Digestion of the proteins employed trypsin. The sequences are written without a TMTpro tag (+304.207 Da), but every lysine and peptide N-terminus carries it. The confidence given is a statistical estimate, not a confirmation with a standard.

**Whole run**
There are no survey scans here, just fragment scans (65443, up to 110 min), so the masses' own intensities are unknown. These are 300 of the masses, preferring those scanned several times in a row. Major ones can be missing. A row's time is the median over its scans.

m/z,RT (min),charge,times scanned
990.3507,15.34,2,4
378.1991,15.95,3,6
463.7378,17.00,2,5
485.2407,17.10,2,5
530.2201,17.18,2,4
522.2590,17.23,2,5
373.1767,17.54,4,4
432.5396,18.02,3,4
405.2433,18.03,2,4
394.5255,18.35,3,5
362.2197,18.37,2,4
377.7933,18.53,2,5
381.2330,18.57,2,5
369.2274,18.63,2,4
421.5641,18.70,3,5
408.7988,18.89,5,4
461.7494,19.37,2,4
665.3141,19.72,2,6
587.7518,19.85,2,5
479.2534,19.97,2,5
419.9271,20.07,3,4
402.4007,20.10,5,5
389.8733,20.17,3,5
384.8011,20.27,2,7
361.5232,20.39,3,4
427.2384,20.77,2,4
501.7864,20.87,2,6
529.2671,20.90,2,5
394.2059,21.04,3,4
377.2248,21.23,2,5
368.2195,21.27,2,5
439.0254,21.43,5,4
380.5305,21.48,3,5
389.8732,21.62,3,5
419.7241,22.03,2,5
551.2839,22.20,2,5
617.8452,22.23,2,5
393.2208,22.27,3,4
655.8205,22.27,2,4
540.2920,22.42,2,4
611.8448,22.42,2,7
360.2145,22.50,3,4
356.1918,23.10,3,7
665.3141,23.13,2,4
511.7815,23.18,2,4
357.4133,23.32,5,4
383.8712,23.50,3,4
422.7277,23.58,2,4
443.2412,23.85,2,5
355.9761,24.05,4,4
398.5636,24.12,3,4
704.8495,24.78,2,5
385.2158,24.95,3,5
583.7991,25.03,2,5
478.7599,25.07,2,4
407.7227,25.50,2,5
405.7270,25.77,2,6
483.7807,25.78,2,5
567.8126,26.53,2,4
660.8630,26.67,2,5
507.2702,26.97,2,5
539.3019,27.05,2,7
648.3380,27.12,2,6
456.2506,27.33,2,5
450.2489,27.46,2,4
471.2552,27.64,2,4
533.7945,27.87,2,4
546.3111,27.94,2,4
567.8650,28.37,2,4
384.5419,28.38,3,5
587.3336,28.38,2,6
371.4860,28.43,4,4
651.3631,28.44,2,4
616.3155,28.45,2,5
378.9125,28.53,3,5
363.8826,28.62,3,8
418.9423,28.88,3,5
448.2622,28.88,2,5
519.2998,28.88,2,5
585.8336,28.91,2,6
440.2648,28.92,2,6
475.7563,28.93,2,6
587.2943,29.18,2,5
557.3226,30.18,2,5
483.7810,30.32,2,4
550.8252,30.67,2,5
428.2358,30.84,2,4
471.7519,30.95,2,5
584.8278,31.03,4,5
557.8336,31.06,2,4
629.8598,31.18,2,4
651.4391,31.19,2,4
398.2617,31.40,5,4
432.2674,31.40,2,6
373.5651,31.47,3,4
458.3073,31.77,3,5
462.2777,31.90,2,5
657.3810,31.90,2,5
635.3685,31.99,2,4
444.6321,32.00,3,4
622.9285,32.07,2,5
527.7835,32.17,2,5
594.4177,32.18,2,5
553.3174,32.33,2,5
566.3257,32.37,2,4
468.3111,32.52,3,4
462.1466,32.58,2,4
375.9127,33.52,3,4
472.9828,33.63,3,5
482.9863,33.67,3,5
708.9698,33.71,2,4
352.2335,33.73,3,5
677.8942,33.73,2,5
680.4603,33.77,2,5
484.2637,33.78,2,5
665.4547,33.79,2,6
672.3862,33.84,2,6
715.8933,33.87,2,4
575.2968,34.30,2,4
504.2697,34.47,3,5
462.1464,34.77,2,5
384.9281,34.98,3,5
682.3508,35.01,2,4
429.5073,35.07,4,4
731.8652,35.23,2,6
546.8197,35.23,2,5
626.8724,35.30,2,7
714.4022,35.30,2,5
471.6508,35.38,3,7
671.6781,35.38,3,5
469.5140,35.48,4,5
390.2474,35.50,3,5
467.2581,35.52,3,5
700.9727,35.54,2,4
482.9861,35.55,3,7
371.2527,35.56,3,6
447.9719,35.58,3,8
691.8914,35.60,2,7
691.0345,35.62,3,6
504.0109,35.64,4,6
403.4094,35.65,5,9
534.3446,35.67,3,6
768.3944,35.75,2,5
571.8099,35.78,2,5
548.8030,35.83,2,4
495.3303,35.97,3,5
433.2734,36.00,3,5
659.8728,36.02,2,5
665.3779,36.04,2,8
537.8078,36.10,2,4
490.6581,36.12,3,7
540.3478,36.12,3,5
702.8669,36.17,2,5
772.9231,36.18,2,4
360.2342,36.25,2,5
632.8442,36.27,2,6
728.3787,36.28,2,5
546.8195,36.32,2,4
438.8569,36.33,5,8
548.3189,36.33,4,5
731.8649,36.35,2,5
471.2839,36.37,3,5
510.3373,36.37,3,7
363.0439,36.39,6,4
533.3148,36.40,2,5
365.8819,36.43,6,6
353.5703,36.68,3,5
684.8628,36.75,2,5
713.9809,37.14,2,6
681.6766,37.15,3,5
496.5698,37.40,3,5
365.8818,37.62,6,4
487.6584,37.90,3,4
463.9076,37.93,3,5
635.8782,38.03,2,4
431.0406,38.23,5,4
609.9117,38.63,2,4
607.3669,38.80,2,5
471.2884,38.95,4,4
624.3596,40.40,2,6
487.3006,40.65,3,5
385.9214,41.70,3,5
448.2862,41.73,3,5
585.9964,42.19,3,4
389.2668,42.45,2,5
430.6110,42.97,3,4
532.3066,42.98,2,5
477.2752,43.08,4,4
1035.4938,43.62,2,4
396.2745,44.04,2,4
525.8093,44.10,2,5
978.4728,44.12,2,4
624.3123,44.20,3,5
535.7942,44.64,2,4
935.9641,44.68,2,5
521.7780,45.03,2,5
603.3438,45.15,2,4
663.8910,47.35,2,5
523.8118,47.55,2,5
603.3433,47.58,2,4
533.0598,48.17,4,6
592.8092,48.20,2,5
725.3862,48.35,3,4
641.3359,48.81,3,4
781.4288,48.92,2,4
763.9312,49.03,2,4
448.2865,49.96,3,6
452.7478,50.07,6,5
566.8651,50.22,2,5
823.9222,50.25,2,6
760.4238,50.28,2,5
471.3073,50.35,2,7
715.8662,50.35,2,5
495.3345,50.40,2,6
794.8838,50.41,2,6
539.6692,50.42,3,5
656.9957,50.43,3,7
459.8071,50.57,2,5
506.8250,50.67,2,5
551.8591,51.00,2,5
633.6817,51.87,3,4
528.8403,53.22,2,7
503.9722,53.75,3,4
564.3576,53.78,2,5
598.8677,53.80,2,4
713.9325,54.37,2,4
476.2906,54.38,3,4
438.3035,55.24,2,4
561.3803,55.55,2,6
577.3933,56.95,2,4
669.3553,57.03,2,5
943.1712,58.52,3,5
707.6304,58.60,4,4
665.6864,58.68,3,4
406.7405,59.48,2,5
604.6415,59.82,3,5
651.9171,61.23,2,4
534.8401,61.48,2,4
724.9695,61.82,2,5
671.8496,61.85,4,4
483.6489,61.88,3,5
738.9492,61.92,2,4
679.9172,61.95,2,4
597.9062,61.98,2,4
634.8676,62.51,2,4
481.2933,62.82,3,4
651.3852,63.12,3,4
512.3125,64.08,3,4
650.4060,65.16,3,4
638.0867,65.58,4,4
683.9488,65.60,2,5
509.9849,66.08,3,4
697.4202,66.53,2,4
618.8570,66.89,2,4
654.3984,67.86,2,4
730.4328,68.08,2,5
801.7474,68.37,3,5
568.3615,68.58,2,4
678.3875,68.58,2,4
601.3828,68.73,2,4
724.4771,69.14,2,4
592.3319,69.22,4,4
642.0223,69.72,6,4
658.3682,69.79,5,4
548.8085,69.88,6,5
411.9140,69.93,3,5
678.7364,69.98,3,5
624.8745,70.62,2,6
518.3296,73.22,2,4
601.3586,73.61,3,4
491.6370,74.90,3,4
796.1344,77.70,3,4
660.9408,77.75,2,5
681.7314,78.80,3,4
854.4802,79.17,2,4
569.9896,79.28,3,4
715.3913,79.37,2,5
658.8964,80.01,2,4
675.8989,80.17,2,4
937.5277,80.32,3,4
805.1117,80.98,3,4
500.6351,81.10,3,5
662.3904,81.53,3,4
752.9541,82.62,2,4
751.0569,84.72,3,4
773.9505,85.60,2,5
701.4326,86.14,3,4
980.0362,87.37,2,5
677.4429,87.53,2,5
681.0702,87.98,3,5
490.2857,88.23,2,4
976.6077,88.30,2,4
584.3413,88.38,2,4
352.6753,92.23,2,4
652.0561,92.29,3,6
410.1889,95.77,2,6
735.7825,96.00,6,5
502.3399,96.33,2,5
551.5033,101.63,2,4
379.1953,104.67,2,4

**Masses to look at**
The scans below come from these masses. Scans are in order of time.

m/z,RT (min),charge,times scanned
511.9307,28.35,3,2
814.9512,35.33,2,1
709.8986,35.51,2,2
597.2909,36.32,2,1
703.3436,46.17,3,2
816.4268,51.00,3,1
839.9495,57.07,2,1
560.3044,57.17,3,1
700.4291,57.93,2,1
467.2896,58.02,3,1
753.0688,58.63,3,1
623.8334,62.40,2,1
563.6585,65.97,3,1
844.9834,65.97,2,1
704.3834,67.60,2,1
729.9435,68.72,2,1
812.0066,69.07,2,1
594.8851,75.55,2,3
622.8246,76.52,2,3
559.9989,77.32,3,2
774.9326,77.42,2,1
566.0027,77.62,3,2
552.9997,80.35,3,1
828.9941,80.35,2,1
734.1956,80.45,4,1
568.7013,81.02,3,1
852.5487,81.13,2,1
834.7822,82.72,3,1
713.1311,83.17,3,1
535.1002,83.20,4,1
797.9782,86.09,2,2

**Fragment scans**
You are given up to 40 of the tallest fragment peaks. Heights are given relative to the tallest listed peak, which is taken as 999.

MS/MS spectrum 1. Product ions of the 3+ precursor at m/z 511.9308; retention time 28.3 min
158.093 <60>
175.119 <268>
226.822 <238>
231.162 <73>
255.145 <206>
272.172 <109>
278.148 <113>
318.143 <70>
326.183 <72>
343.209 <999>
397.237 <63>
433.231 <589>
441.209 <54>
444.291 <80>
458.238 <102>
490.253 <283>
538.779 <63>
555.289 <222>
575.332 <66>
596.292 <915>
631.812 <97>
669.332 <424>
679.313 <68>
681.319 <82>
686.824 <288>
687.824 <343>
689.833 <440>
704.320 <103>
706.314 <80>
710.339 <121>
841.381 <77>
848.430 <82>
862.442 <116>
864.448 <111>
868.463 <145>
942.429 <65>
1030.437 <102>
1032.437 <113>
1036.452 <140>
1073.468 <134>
Matches: {"RMTGDNPDAPR": 0.99}
Fragment assignments: y1-NH3 = 158.093, y1 = 175.119, b1++ = 231.162, y2-NH3 = 255.145, y2 = 272.172, y5++ = 278.148, y3-NH3 = 326.183, y3 = 343.209, b5++ = 433.231, y4-NH3 = 441.209, y4 = 458.238, b6++ = 490.253, b7++ = 538.779, y5 = 555.289, b2-NH3 = 575.332, b8++ = 596.292, b9++ = 631.812, y6 = 669.332, y8 = 841.381, b5-NH3 = 848.430, y9 = 942.429, y10 = 1073.468

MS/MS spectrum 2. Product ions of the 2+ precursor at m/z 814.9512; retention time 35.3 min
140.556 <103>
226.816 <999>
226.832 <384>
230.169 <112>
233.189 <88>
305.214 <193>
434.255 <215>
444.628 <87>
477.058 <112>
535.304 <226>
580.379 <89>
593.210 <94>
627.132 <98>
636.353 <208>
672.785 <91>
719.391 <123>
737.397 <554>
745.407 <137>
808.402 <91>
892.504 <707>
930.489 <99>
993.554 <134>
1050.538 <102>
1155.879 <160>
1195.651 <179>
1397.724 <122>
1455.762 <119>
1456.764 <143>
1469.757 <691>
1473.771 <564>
Matches: {"ETTTPSEQK": 0.98}
Fragment assignments: cleaved tag = 305.214, b1 = 434.255, b2 = 535.304, b3 = 636.353, b4-H2O = 719.391, b4 = 737.397, y5 = 892.504, y6 = 993.554, b7 = 1050.538, y8 = 1195.651

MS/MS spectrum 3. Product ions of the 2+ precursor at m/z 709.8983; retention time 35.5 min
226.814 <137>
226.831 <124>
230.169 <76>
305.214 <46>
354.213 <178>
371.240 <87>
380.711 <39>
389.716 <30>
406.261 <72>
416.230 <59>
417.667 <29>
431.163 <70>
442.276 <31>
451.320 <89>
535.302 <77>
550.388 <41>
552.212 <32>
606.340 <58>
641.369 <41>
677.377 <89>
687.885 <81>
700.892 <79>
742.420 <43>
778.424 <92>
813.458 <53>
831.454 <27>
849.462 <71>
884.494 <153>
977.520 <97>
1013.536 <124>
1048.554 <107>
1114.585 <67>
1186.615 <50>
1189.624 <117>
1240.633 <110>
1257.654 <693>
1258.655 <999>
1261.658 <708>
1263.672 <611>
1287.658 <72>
Matches: {"TEAATAQAPVR": 0.99}
Fragment assignments: cleaved tag = 305.214, y3-NH3 = 354.213, y3 = 371.240, b1 = 406.261, y4 = 442.276, b2 = 535.302, b3 = 606.340, y6 = 641.369, b4 = 677.377, precursor-H2O++ = 700.892, y7 = 742.420, b5 = 778.424, y8 = 813.458, b6-H2O = 831.454, b6 = 849.462, y9 = 884.494, b7 = 977.520, y10 = 1013.536, b8 = 1048.554

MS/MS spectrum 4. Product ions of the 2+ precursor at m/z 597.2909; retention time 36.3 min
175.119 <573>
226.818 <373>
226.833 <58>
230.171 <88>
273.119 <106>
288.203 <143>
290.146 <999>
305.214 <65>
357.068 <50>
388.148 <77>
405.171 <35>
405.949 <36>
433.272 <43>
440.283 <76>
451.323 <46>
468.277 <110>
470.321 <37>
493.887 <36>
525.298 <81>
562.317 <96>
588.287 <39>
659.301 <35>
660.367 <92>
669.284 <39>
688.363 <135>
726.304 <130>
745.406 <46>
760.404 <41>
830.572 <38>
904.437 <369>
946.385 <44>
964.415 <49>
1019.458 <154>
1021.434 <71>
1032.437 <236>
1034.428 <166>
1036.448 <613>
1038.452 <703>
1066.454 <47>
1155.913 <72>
Matches: {"YGYTDDR": 0.99}
Fragment assignments: y1 = 175.119, y2-NH3 = 273.119, y2 = 290.146, cleaved tag = 305.214, y3-NH3 = 388.148, y3 = 405.171, a1 = 440.283, b1 = 468.277, b2 = 525.298, precursor-H2O++ = 588.287, a3 = 660.367, y5 = 669.284, b3 = 688.363, y6 = 726.304, b5 = 904.437, b6 = 1019.458

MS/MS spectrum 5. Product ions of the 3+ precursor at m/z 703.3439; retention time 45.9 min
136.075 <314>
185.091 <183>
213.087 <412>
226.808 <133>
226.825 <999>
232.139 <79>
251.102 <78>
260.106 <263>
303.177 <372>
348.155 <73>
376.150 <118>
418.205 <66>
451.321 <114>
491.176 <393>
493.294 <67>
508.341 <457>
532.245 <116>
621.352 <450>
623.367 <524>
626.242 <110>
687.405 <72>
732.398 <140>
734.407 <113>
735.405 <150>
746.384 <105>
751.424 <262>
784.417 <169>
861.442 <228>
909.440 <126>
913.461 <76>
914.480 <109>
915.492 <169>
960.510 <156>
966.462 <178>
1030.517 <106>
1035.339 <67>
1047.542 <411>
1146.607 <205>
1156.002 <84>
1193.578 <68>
Matches: {"STQYETQGYTINN(+0.98)AGR": 0.98}
Fragment assignments: imm(Y) = 136.075, y2 = 232.139, y3 = 303.177, y4 = 418.205, b2 = 493.294, y5 = 532.245, b3 = 621.352, y7 = 746.384, b4 = 784.417, y8 = 909.440, b5 = 913.461, y9 = 966.462

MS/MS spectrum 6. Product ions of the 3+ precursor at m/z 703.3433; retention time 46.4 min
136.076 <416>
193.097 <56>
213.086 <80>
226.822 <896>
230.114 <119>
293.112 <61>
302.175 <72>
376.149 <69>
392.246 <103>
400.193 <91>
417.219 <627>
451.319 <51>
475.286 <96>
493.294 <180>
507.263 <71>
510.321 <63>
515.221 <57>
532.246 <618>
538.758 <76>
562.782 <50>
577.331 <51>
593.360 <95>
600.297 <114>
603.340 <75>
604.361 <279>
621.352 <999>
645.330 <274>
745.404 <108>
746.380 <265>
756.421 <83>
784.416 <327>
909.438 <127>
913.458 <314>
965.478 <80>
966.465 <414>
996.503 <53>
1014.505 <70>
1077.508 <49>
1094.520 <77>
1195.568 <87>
Same precursor as scan 5 and at about the same time. A modification may sit on another residue here, which would move the fragments between the two sites. The peaks in common include scan 5's b2, b3, b4, b5, y5, y7, y8 and y9.
Matches: {"STQYETQGYTIN(+0.98)NAGR": 0.99}
Fragment assignments: imm(Y) = 136.076, internal TQ = 230.114, internal YE = 293.112, b1 = 392.246, y4-NH3 = 400.193, y4 = 417.219, b2-H2O = 475.286, b2 = 493.294, y5-NH3 = 515.221, y5 = 532.246, y10-H2O++ = 538.758, a3 = 593.360, b3-H2O = 603.340, b3 = 621.352, y6 = 645.330, y7 = 746.380, a4 = 756.421, b4 = 784.416, y8 = 909.438, b5 = 913.458, y9 = 966.465, b6-H2O = 996.503, b6 = 1014.505, y10 = 1094.520, y11 = 1195.568

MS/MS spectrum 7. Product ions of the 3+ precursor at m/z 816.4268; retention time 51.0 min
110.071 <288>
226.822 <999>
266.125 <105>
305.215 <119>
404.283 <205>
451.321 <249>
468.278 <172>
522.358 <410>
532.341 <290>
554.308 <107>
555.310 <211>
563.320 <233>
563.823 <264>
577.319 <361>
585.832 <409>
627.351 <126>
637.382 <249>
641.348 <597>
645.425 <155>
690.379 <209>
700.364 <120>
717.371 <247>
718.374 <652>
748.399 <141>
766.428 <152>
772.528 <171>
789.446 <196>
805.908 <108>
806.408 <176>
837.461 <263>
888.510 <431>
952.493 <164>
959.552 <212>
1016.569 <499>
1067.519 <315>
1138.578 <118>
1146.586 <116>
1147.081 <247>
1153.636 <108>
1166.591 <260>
Matches: {"VQIQDAGHQVDDAEDAK": 0.99}
Fragment assignments: imm(H) = 110.071, internal HQ = 266.125, cleaved tag = 305.215, b1 = 404.283, y1 = 451.321, y2 = 522.358, b2 = 532.341, b8++ = 577.319, y3 = 637.382, b9++ = 641.348, b3 = 645.425, b11++ = 748.399, y4 = 766.428, b12++ = 805.908, b12++ M+1 = 806.408, y5 = 837.461, b5 = 888.510, y6 = 952.493, b6 = 959.552, b7 = 1016.569, y7 = 1067.519, b8 = 1153.636, y8 = 1166.591

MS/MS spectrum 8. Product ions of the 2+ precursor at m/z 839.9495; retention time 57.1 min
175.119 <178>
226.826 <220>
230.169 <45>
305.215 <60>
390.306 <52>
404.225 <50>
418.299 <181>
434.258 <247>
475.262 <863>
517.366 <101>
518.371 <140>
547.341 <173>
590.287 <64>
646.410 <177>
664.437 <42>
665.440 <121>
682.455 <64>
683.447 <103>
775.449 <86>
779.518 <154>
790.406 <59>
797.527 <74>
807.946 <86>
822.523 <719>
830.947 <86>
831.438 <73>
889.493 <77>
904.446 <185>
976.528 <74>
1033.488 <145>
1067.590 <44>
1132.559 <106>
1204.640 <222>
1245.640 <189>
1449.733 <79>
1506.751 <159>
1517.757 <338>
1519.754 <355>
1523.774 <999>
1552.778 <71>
Matches: {"ELVENSLDAGATR": 0.60, "ELVENSIDAGATR": 0.35}
These differ only by I and L, which have the same mass.
Fragment assignments, taking the likeliest candidate: y1 = 175.119, cleaved tag = 305.215, y4 = 404.225, b1 = 434.258, y5 = 475.262, b2 = 547.341, y6 = 590.287, b3 = 646.410, b4 = 775.449, y8 = 790.406, precursor-H2O++ = 830.947, precursor-NH3++ = 831.438, b5 = 889.493, y9 = 904.446, b6 = 976.528, y10 = 1033.488, y11 = 1132.559, b8 = 1204.640, y12 = 1245.640

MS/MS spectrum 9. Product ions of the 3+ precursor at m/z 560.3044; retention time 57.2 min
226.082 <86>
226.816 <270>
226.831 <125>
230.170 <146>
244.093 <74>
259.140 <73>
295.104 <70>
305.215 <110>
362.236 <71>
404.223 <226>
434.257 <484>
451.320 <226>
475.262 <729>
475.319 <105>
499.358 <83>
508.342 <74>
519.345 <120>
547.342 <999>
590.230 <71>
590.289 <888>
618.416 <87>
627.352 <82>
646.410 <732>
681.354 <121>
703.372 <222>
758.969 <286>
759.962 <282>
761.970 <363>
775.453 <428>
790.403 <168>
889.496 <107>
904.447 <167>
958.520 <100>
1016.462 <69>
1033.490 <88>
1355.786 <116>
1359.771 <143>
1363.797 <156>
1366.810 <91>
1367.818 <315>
Matches: {"ELVENSLDAGATR": 0.60, "ELVENSIDAGATR": 0.35}
These differ only by I and L, which have the same mass.
Fragment assignments, taking the likeliest candidate: internal EN-H2O = 226.082, internal EN = 244.093, y2-NH3 = 259.140, cleaved tag = 305.215, y4 = 404.223, b1 = 434.257, y5 = 475.262, a2 = 519.345, b2 = 547.342, y6 = 590.289, a3 = 618.416, b3 = 646.410, y7 = 703.372, b4 = 775.453, y8 = 790.403, b5 = 889.496, y9 = 904.447, b6-H2O = 958.520, y10-NH3 = 1016.462, y10 = 1033.490

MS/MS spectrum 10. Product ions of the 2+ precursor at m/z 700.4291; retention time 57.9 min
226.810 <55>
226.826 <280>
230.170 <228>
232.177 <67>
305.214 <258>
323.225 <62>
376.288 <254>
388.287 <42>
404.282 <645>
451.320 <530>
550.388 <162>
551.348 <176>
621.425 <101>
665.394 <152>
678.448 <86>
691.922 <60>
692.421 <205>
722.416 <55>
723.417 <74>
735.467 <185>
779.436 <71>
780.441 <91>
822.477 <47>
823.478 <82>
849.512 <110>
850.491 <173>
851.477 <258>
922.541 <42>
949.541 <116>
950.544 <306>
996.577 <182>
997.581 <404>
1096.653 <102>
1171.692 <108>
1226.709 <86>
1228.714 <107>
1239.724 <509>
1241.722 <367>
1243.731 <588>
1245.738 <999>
Matches: {"VFNGGAVK": 0.99}
Fragment assignments: cleaved tag = 305.214, a1 = 376.288, b1 = 404.282, y1 = 451.320, y2 = 550.388, b2 = 551.348, y3 = 621.425, b3 = 665.394, y4 = 678.448, precursor-NH3++ = 691.922, b4 = 722.416, y5 = 735.467, b5 = 779.436, y6 = 849.512, b7 = 949.541, y7 = 996.577

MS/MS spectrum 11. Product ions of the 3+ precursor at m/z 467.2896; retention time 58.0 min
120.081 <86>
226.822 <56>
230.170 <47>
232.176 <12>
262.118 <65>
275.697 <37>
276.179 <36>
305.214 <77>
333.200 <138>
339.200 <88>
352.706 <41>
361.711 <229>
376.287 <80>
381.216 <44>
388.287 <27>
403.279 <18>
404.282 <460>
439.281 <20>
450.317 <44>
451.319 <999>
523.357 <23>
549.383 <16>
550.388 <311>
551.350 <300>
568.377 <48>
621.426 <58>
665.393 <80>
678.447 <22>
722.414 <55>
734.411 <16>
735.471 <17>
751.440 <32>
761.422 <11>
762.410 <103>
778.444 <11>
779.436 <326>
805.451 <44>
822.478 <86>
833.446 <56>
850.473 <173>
Same neutral mass as scan 10, in a different charge state and at about the same time. Recurring here: scan 10's b3, b4, b5, y1, y2, y3, y4 and y5.
Matches: {"VFNGGAVK": 0.99}
Fragment assignments: imm(F) = 120.081, internal FN = 262.118, y2++ = 275.697, cleaved tag = 305.214, a1 = 376.287, b1 = 404.282, y1 = 451.319, a2 = 523.357, y2 = 550.388, b2 = 551.350, y3 = 621.426, b3 = 665.393, y4 = 678.447, b4 = 722.414, y5 = 735.471, a5 = 751.440, b5-H2O = 761.422, b5-NH3 = 762.410, b5 = 779.436, a6 = 822.478, b6-NH3 = 833.446, b6 = 850.473

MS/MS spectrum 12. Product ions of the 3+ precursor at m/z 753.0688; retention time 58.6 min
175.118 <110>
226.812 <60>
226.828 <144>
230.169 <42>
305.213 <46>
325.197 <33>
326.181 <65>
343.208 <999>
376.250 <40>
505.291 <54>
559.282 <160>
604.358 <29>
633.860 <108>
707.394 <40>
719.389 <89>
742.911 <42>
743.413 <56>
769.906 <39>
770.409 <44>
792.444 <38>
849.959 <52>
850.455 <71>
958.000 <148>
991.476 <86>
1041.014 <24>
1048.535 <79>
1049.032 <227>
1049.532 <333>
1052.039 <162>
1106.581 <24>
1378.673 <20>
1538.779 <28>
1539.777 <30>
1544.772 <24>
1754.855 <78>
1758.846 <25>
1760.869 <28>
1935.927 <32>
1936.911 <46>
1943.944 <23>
Matches: {"AEVDKDFAVDTDPAR": 0.99}
Fragment assignments: y1 = 175.118, cleaved tag = 305.213, y3-H2O = 325.197, y3-NH3 = 326.181, y3 = 343.208, b1 = 376.250, b2 = 505.291, y5 = 559.282, b3 = 604.358, b6++ = 633.860, b7++ = 707.394, b4 = 719.389, b8++ = 742.911, b8++ M+1 = 743.413, y11++ = 769.906, y11++ M+1 = 770.409, b9++ = 792.444, b10++ = 849.959, b10++ M+1 = 850.455, b12++ = 958.000, y9 = 991.476

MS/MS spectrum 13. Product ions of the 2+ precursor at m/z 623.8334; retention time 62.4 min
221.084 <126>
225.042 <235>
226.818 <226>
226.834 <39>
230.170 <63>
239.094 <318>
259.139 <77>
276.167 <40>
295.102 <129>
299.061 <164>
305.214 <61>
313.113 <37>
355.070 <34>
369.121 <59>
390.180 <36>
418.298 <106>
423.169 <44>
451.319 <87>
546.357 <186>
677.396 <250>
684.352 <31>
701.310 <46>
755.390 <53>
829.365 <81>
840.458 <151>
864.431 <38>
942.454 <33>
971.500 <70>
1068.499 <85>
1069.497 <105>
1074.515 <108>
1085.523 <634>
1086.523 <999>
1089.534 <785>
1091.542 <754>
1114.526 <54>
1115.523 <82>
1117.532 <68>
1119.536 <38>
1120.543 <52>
Matches: {"LQMYMTR": 0.99}
Fragment assignments: y2-NH3 = 259.139, y2 = 276.167, cleaved tag = 305.214, y3-NH3 = 390.180, b1 = 418.298, b2 = 546.357, b3 = 677.396, y5 = 701.310, y6 = 829.365, b4 = 840.458, b5 = 971.500

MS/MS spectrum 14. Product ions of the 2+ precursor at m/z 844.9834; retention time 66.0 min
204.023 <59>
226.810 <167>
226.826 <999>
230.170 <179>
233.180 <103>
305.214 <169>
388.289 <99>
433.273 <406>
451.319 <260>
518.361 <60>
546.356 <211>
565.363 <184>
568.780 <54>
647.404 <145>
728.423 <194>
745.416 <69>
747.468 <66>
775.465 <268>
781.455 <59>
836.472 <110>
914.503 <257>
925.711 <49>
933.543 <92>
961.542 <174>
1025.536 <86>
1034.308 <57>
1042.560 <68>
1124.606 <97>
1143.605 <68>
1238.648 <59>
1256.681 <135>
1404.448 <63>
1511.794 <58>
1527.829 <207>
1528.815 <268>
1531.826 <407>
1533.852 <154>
Matches: {"QLTQWYNK": 0.99}
Fragment assignments: cleaved tag = 305.214, b1 = 433.273, y1 = 451.319, a2 = 518.361, b2 = 546.356, y2 = 565.363, b3 = 647.404, y3 = 728.423, a4 = 747.468, b4 = 775.465, precursor-NH3++ = 836.472, y4 = 914.503, a5 = 933.543, b5 = 961.542, y5-NH3 = 1025.536, y5 = 1042.560, b6 = 1124.606, y6 = 1143.605, b7 = 1238.648

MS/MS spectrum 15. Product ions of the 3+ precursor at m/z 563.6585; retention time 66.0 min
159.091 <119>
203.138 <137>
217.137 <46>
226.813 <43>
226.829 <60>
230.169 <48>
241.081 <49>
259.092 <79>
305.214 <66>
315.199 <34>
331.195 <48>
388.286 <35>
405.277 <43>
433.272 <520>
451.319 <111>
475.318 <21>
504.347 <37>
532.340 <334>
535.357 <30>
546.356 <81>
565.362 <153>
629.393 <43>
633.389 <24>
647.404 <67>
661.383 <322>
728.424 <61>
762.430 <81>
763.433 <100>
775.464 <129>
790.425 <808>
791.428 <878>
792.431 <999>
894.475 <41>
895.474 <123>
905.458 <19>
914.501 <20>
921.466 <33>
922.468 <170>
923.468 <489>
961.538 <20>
Same neutral mass as scan 14, at another charge and at about the same time. Shared peaks include scan 14's b2, b3, b4, b5, y1, y2, y3 and y4.
Matches: {"QLTQWYNK": 0.99}
Fragment assignments: imm(W) = 159.091, cleaved tag = 305.214, a1 = 405.277, b1 = 433.272, y1 = 451.319, b2 = 546.356, y2 = 565.362, b3-H2O = 629.393, b3 = 647.404, y3 = 728.424, b4 = 775.464, y4 = 914.501, b5 = 961.538

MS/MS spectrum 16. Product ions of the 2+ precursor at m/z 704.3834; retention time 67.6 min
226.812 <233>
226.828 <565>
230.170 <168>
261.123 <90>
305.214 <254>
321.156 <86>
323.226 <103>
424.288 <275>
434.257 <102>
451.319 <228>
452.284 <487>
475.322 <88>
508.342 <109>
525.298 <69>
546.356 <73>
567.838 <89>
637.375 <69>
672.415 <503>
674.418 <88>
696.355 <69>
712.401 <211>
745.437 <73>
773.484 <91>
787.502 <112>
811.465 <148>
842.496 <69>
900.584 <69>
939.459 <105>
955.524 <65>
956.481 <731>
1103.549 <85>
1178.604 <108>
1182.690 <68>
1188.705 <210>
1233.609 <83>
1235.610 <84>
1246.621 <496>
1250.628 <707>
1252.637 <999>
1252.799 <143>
Matches: {"FPYVGTTYR": 0.90}
Fragment assignments: cleaved tag = 305.214, y2-NH3 = 321.156, a1 = 424.288, b1 = 452.284, y6 = 696.355, b3 = 712.401, b4 = 811.465, y8-NH3 = 939.459, y8 = 956.481

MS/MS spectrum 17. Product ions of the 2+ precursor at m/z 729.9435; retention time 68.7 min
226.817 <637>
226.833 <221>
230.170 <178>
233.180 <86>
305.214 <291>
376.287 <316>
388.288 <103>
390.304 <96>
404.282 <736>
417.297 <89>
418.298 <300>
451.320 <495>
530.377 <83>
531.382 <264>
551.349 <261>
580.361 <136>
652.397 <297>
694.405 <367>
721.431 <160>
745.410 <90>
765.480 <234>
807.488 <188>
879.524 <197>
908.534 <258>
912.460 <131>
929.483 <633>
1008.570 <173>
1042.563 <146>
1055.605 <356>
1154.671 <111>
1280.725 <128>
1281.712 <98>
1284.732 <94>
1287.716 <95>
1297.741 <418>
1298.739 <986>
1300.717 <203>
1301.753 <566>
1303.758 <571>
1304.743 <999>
Matches: {"VFTLNEK": 0.99}
Fragment assignments: cleaved tag = 305.214, a1 = 376.287, b1 = 404.282, y1 = 451.320, b2 = 551.349, y2 = 580.361, b3 = 652.397, y3 = 694.405, precursor-NH3++ = 721.431, b4 = 765.480, y4 = 807.488, b5 = 879.524, y5 = 908.534, b6 = 1008.570, y6 = 1055.605

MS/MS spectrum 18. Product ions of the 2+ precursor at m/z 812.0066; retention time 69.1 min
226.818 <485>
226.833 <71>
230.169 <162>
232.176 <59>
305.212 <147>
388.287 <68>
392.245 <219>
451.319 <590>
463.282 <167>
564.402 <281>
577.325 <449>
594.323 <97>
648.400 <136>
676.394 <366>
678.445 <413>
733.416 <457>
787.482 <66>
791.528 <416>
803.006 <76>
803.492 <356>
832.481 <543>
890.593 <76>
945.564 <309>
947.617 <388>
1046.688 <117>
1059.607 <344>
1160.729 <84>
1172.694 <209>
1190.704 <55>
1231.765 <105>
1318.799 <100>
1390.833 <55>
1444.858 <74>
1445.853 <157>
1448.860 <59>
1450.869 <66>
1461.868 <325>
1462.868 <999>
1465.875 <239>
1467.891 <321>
Matches: {"SANVGVLNLK": 0.99}
Fragment assignments: cleaved tag = 305.212, b1 = 392.245, y1 = 451.319, b2 = 463.282, y2 = 564.402, b3 = 577.325, a4 = 648.400, b4 = 676.394, y3 = 678.445, b5 = 733.416, y4 = 791.528, precursor-H2O++ = 803.006, precursor-NH3++ = 803.492, b6 = 832.481, y5 = 890.593, b7 = 945.564, y6 = 947.617, y7 = 1046.688, b8 = 1059.607, y8 = 1160.729, b9 = 1172.694, y9 = 1231.765

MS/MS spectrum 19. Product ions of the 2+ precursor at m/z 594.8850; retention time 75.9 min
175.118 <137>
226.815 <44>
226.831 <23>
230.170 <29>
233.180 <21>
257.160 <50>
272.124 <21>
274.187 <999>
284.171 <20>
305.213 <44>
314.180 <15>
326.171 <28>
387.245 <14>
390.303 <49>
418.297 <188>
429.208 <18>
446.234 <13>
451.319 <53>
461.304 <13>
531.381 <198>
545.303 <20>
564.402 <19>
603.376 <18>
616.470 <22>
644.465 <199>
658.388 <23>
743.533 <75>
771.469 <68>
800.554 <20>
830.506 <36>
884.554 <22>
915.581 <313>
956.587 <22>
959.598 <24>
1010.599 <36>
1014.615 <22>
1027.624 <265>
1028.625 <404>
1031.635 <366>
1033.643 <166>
Matches: {"LLIVGDVR": 0.99}
Fragment assignments: y1 = 175.118, y2-NH3 = 257.160, internal VGD = 272.124, y2 = 274.187, cleaved tag = 305.213, a1 = 390.303, b1 = 418.297, y4-NH3 = 429.208, y4 = 446.234, b2 = 531.381, y5 = 545.303, a3 = 616.470, b3 = 644.465, y6 = 658.388, b4 = 743.533, y7 = 771.469, b5 = 800.554, b6 = 915.581

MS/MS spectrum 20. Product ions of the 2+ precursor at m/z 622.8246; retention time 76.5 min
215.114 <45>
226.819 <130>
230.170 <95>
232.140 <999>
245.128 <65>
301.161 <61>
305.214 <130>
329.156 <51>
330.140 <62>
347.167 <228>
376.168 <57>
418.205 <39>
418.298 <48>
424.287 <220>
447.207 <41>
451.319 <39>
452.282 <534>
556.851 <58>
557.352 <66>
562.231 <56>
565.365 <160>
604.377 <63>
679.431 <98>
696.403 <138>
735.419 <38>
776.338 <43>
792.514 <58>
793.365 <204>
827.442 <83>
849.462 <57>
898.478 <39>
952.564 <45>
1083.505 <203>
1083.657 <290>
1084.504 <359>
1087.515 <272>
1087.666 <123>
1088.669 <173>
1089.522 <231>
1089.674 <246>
Matches: {"FPFMAN(+0.98)GR": 0.99}
Fragment assignments: y2-NH3 = 215.114, y2 = 232.140, internal PF = 245.128, cleaved tag = 305.214, y3-H2O = 329.156, y3-NH3 = 330.140, y3 = 347.167, internal PFM = 376.168, y4 = 418.205, a1 = 424.287, internal PFMA = 447.207, b1 = 452.282, internal PFMAN(+0.98) = 562.231, b3 = 696.403, y7-NH3 = 776.338, y7 = 793.365, b4 = 827.442, b5 = 898.478

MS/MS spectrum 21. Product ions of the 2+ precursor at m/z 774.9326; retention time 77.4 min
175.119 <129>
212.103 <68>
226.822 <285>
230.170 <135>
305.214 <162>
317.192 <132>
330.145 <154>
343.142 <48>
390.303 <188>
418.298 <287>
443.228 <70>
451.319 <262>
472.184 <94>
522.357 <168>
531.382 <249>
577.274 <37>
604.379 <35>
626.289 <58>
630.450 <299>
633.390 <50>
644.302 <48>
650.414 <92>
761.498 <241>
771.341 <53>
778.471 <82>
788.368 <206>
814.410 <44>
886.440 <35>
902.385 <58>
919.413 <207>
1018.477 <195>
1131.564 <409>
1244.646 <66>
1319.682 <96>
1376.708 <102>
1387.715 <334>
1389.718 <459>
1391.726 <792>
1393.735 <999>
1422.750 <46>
Matches: {"ILVMPNMEAAR": 0.99}
Fragment assignments: y1 = 175.119, cleaved tag = 305.214, y3 = 317.192, internal MPN = 343.142, a1 = 390.303, b1 = 418.298, internal PNME = 472.184, b2 = 531.382, y5 = 577.274, b3 = 630.450, b4 = 761.498, y7-NH3 = 771.341, y7 = 788.368, y8-NH3 = 902.385, y8 = 919.413, y9 = 1018.477, y10 = 1131.564

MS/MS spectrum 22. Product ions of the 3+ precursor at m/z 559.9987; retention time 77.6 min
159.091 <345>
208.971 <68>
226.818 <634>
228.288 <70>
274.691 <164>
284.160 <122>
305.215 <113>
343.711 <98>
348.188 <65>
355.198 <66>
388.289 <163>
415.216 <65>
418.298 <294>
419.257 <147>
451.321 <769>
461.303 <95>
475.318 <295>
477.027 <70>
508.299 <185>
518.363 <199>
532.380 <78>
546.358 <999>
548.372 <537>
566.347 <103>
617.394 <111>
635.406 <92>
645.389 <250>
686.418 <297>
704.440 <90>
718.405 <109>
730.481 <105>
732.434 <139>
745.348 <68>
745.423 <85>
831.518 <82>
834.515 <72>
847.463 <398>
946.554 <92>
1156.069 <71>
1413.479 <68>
Matches: {"LGAWDT(-18.01)LSPK": 0.60, "LGAWDTLS(-18.01)PK": 0.20, "another sequence or form": 0.20}
The peaks do not settle the modification site.
Fragment assignments, taking the likeliest candidate: imm(W) = 159.091, y2++ = 274.691, internal T(-18.01)LS = 284.160, cleaved tag = 305.215, b1 = 418.298, y1 = 451.321, b2 = 475.318, a3 = 518.363, b3 = 546.358, y2 = 548.372, y3-H2O = 617.394, y3 = 635.406, a4 = 704.440, y4-H2O = 730.481, b4 = 732.434, y5 = 831.518, b5 = 847.463, y6 = 946.554

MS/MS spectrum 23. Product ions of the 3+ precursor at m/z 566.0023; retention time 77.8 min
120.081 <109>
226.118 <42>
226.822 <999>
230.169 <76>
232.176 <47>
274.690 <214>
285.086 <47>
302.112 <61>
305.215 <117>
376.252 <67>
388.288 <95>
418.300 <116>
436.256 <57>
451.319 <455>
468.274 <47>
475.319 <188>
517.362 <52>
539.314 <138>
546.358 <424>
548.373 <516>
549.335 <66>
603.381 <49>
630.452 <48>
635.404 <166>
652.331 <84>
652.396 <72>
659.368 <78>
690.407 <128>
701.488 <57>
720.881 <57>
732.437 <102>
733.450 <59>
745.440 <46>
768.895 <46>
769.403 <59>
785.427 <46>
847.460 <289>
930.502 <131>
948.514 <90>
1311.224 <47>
Matches: {"LGAWDTLSPK": 0.99}
Fragment assignments: y2++ = 274.690, internal WD = 302.112, cleaved tag = 305.215, b1 = 418.300, y1 = 451.319, b2 = 475.319, b3 = 546.358, y2 = 548.373, y3 = 635.404, b4 = 732.437, b5 = 847.460, b6-H2O = 930.502, b6 = 948.514

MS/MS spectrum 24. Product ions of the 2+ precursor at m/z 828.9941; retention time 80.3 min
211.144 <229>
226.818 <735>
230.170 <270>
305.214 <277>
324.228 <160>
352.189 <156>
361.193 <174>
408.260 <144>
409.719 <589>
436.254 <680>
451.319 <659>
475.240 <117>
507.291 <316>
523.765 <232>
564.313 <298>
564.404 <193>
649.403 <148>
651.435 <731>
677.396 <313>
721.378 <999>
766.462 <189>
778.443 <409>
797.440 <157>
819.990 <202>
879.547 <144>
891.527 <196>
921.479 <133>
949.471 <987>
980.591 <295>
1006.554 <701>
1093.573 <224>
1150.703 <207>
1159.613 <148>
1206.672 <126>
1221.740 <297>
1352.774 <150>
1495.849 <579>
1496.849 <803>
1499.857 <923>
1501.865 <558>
Matches: {"MAGLTLDSLK": 0.99}
Fragment assignments: cleaved tag = 305.214, a1 = 408.260, b1 = 436.254, y1 = 451.319, b2 = 507.291, b3 = 564.313, y2 = 564.404, a4 = 649.403, y3 = 651.435, b4 = 677.396, y4 = 766.462, b5 = 778.443, precursor-H2O++ = 819.990, y5 = 879.547, b6 = 891.527, y6 = 980.591, b7 = 1006.554, y8 = 1150.703, b9 = 1206.672, y9 = 1221.740

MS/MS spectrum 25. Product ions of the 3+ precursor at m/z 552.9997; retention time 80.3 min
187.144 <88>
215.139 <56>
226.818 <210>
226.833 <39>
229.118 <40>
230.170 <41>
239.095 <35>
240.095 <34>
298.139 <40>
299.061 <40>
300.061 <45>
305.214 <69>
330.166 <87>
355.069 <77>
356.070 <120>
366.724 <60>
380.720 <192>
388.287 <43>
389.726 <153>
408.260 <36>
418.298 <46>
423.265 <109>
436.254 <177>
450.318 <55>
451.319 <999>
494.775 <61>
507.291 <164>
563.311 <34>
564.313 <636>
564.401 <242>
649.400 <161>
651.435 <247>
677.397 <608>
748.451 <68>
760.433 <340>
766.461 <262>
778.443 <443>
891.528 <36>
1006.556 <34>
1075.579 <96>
The same neutral mass as scan 24, in a different charge state and at about the same time. Shared peaks include that scan's b4, b5, b6, b7, y1, y2, y3 and y4.
Matches: {"MAGLTLDSLK": 0.99}
Fragment assignments: internal LT-CO = 187.144, internal LT = 215.139, internal LD = 229.118, cleaved tag = 305.214, internal TLD = 330.166, a1 = 408.260, b1 = 436.254, y1 = 451.319, b2 = 507.291, b3 = 564.313, y2 = 564.401, a4 = 649.400, y3 = 651.435, b4 = 677.397, y4-H2O = 748.451, b5-H2O = 760.433, y4 = 766.461, b5 = 778.443, b6 = 891.528, b7 = 1006.556, b8-H2O = 1075.579

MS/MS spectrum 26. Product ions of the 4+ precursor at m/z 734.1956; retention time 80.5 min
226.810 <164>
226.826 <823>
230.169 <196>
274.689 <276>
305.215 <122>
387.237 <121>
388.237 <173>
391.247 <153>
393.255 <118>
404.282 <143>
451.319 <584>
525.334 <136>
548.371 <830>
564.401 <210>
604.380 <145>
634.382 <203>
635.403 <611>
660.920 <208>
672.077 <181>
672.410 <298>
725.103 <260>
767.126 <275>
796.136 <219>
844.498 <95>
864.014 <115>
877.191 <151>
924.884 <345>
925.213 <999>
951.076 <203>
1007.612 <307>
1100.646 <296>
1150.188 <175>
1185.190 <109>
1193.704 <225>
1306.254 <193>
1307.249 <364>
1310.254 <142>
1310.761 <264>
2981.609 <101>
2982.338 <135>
Matches: {"VLKEELPRPTELWVSPK": 0.99}
Fragment assignments: y2++ = 274.689, cleaved tag = 305.215, b1 = 404.282, y1 = 451.319, b8+++ = 525.334, y2 = 548.371, b5++ = 604.380, b11+++ = 634.382, y3 = 635.403, b6++ = 660.920, b12+++ = 672.077, b12+++ M+1 = 672.410, b14+++ = 767.126, b15+++ = 796.136, y12++ = 864.014, b11++ = 951.076, b12++ = 1007.612, b13++ = 1100.646, b14++ = 1150.188, b15-NH3++ = 1185.190, b15++ = 1193.704

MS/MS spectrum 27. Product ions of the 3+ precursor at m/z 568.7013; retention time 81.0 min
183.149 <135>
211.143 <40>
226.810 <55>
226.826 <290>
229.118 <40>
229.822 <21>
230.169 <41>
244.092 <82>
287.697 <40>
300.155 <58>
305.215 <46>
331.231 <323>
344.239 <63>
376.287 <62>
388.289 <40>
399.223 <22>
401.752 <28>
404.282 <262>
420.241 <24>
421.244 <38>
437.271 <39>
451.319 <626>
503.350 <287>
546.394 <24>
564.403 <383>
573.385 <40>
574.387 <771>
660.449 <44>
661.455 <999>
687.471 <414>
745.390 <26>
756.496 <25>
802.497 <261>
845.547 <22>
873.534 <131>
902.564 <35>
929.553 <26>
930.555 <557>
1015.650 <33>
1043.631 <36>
Matches: {"VVALN(+0.98)AGIPLK": 0.99}
Fragment assignments: internal IP-CO = 183.149, internal IP = 211.143, internal LN(+0.98) = 229.118, internal N(+0.98)AG = 244.092, internal ALN(+0.98) = 300.155, cleaved tag = 305.215, y3++ = 331.231, a1 = 376.287, internal VALN(+0.98) = 399.223, b1 = 404.282, y1 = 451.319, b2 = 503.350, a3 = 546.394, y2 = 564.403, b3 = 574.387, y3 = 661.455, b4 = 687.471, b5 = 802.497, b6 = 873.534, a7 = 902.564, b7 = 930.555, a8 = 1015.650, b8 = 1043.631

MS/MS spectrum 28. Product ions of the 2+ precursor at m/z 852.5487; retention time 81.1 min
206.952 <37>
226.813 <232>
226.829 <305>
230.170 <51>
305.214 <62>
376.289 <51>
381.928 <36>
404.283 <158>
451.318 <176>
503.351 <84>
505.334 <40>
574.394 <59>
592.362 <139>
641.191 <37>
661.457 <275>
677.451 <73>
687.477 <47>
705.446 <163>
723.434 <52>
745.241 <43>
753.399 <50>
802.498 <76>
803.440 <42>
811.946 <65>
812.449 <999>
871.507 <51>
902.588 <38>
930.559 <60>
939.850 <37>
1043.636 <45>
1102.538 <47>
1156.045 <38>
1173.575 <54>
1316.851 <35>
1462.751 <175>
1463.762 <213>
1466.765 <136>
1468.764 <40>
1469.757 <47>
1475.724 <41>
The same neutral mass as scan 27, in a different charge state and at about the same time. Recurring here: scan 27's b2, b3, b4, b5, b7, b8, y1 and y3.
Matches: {"VVALN(+0.98)AGIPLK": 0.99}
Fragment assignments: cleaved tag = 305.214, a1 = 376.289, b1 = 404.283, y1 = 451.318, b2 = 503.351, b3 = 574.394, y3 = 661.457, b4 = 687.477, b5 = 802.498, y6 = 902.588, b7 = 930.559, b8 = 1043.636

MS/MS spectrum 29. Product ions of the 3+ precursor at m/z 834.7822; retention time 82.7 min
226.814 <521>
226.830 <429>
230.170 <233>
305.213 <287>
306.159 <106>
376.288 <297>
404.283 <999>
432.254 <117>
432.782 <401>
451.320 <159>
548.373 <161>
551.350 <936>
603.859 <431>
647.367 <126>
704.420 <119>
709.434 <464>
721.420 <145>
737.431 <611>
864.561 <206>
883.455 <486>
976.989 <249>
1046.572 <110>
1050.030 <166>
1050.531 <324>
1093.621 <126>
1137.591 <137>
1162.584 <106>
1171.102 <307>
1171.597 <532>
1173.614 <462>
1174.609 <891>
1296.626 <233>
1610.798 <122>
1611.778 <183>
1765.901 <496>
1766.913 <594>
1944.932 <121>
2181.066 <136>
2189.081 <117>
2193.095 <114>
Matches: {"VFWPMSEDINDKGLSR": 0.90}
Fragment assignments: cleaved tag = 305.213, a1 = 376.288, b1 = 404.283, y4 = 432.254, y5++ = 432.782, b2 = 551.350, y8++ = 603.859, a3 = 709.434, b3 = 737.431, y5 = 864.561, y13++ = 883.455, y15++ = 1050.030, y15++ M+1 = 1050.531, y7 = 1093.621, b8 = 1296.626, y13 = 1765.901, y13 M+1 = 1766.913

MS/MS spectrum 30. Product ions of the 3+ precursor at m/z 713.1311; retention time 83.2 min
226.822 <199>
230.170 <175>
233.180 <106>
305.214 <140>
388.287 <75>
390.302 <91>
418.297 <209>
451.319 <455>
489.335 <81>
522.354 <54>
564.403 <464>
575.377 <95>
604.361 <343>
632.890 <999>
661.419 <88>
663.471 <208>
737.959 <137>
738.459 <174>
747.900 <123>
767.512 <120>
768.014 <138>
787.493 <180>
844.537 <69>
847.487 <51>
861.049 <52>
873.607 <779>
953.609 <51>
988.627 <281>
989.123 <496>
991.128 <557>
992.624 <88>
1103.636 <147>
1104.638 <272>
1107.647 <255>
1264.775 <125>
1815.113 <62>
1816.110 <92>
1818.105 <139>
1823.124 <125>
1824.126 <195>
Matches: {"LADLKDPLVLK": 0.99}
Fragment assignments: cleaved tag = 305.214, a1 = 390.302, b1 = 418.297, y1 = 451.319, b2 = 489.335, y2 = 564.403, b5++ = 575.377, b3 = 604.361, b6++ = 632.890, internal DLK = 661.419, y3 = 663.471, b8++ = 737.959, b8++ M+1 = 738.459, y8++ = 767.512, y8++ M+1 = 768.014, b9++ = 787.493, y5 = 873.607, y6 = 988.627, b6 = 1264.775

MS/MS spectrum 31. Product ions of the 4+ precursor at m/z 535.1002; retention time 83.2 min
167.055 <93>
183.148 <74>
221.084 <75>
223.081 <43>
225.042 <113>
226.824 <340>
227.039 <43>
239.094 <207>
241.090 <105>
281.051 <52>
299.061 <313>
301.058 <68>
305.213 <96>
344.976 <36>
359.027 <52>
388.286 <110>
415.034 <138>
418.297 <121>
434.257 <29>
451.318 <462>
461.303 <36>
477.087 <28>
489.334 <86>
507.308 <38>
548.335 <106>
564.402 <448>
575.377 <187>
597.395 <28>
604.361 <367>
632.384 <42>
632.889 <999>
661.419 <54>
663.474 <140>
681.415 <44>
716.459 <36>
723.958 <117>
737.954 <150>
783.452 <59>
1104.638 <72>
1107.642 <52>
Same neutral mass as scan 30, at another charge and at about the same time. Shared peaks include scan 30's b2, b3, b5++, b6++, b8++, y1, y2 and y3.
Matches: {"LADLKDPLVLK": 0.99}
Fragment assignments: cleaved tag = 305.213, b1 = 418.297, y1 = 451.318, b2 = 489.334, internal KD = 548.335, y2 = 564.402, b5++ = 575.377, b3 = 604.361, b6++ = 632.889, internal DLK = 661.419, y3 = 663.474, b7++ = 681.415, b8++ = 737.954

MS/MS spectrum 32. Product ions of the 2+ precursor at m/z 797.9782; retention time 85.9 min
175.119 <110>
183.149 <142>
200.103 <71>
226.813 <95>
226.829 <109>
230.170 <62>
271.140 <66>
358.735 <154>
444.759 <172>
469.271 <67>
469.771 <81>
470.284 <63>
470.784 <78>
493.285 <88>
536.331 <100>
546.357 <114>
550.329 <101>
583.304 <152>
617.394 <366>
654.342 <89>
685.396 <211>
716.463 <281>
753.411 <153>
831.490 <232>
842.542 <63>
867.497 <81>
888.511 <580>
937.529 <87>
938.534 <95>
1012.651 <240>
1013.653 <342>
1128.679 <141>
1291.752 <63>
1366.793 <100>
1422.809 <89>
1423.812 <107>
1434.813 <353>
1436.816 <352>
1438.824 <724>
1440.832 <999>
Matches: {"YDAVIALGTVIR": 0.90}
Fragment assignments: y1 = 175.119, b2 = 583.304, b3 = 654.342, b4 = 753.411, y8 = 842.542, b6 = 937.529, b6 M+1 = 938.534, y10 = 1012.651

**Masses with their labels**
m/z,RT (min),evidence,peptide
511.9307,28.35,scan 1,RMTGDNPDAPR
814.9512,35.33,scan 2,ETTTPSEQK
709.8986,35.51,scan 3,TEAATAQAPVR
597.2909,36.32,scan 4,YGYTDDR
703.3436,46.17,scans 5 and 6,STQYETQGYTIN(+0.98)NAGR
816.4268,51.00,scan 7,VQIQDAGHQVDDAEDAK
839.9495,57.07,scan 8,ELVENSLDAGATR (I or L uncertain)
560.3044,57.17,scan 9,ELVENSLDAGATR (I or L uncertain)
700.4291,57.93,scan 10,VFNGGAVK
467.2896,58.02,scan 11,VFNGGAVK
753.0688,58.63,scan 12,AEVDKDFAVDTDPAR
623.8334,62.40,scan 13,LQMYMTR
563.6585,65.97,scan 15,QLTQWYNK
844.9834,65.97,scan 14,QLTQWYNK
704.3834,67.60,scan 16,FPYVGTTYR
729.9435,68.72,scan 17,VFTLNEK
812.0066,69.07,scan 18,SANVGVLNLK
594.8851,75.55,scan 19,LLIVGDVR
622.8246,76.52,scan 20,FPFMAN(+0.98)GR
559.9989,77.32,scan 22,LGAWDT(-18.01)LSPK (site uncertain)
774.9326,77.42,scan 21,ILVMPNMEAAR
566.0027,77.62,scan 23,LGAWDTLSPK
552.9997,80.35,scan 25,MAGLTLDSLK
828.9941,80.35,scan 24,MAGLTLDSLK
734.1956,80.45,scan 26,VLKEELPRPTELWVSPK
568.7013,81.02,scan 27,VVALN(+0.98)AGIPLK
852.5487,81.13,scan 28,VVALN(+0.98)AGIPLK
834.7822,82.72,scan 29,VFWPMSEDINDKGLSR
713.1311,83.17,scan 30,LADLKDPLVLK
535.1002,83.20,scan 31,LADLKDPLVLK
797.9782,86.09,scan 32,YDAVIALGTVIR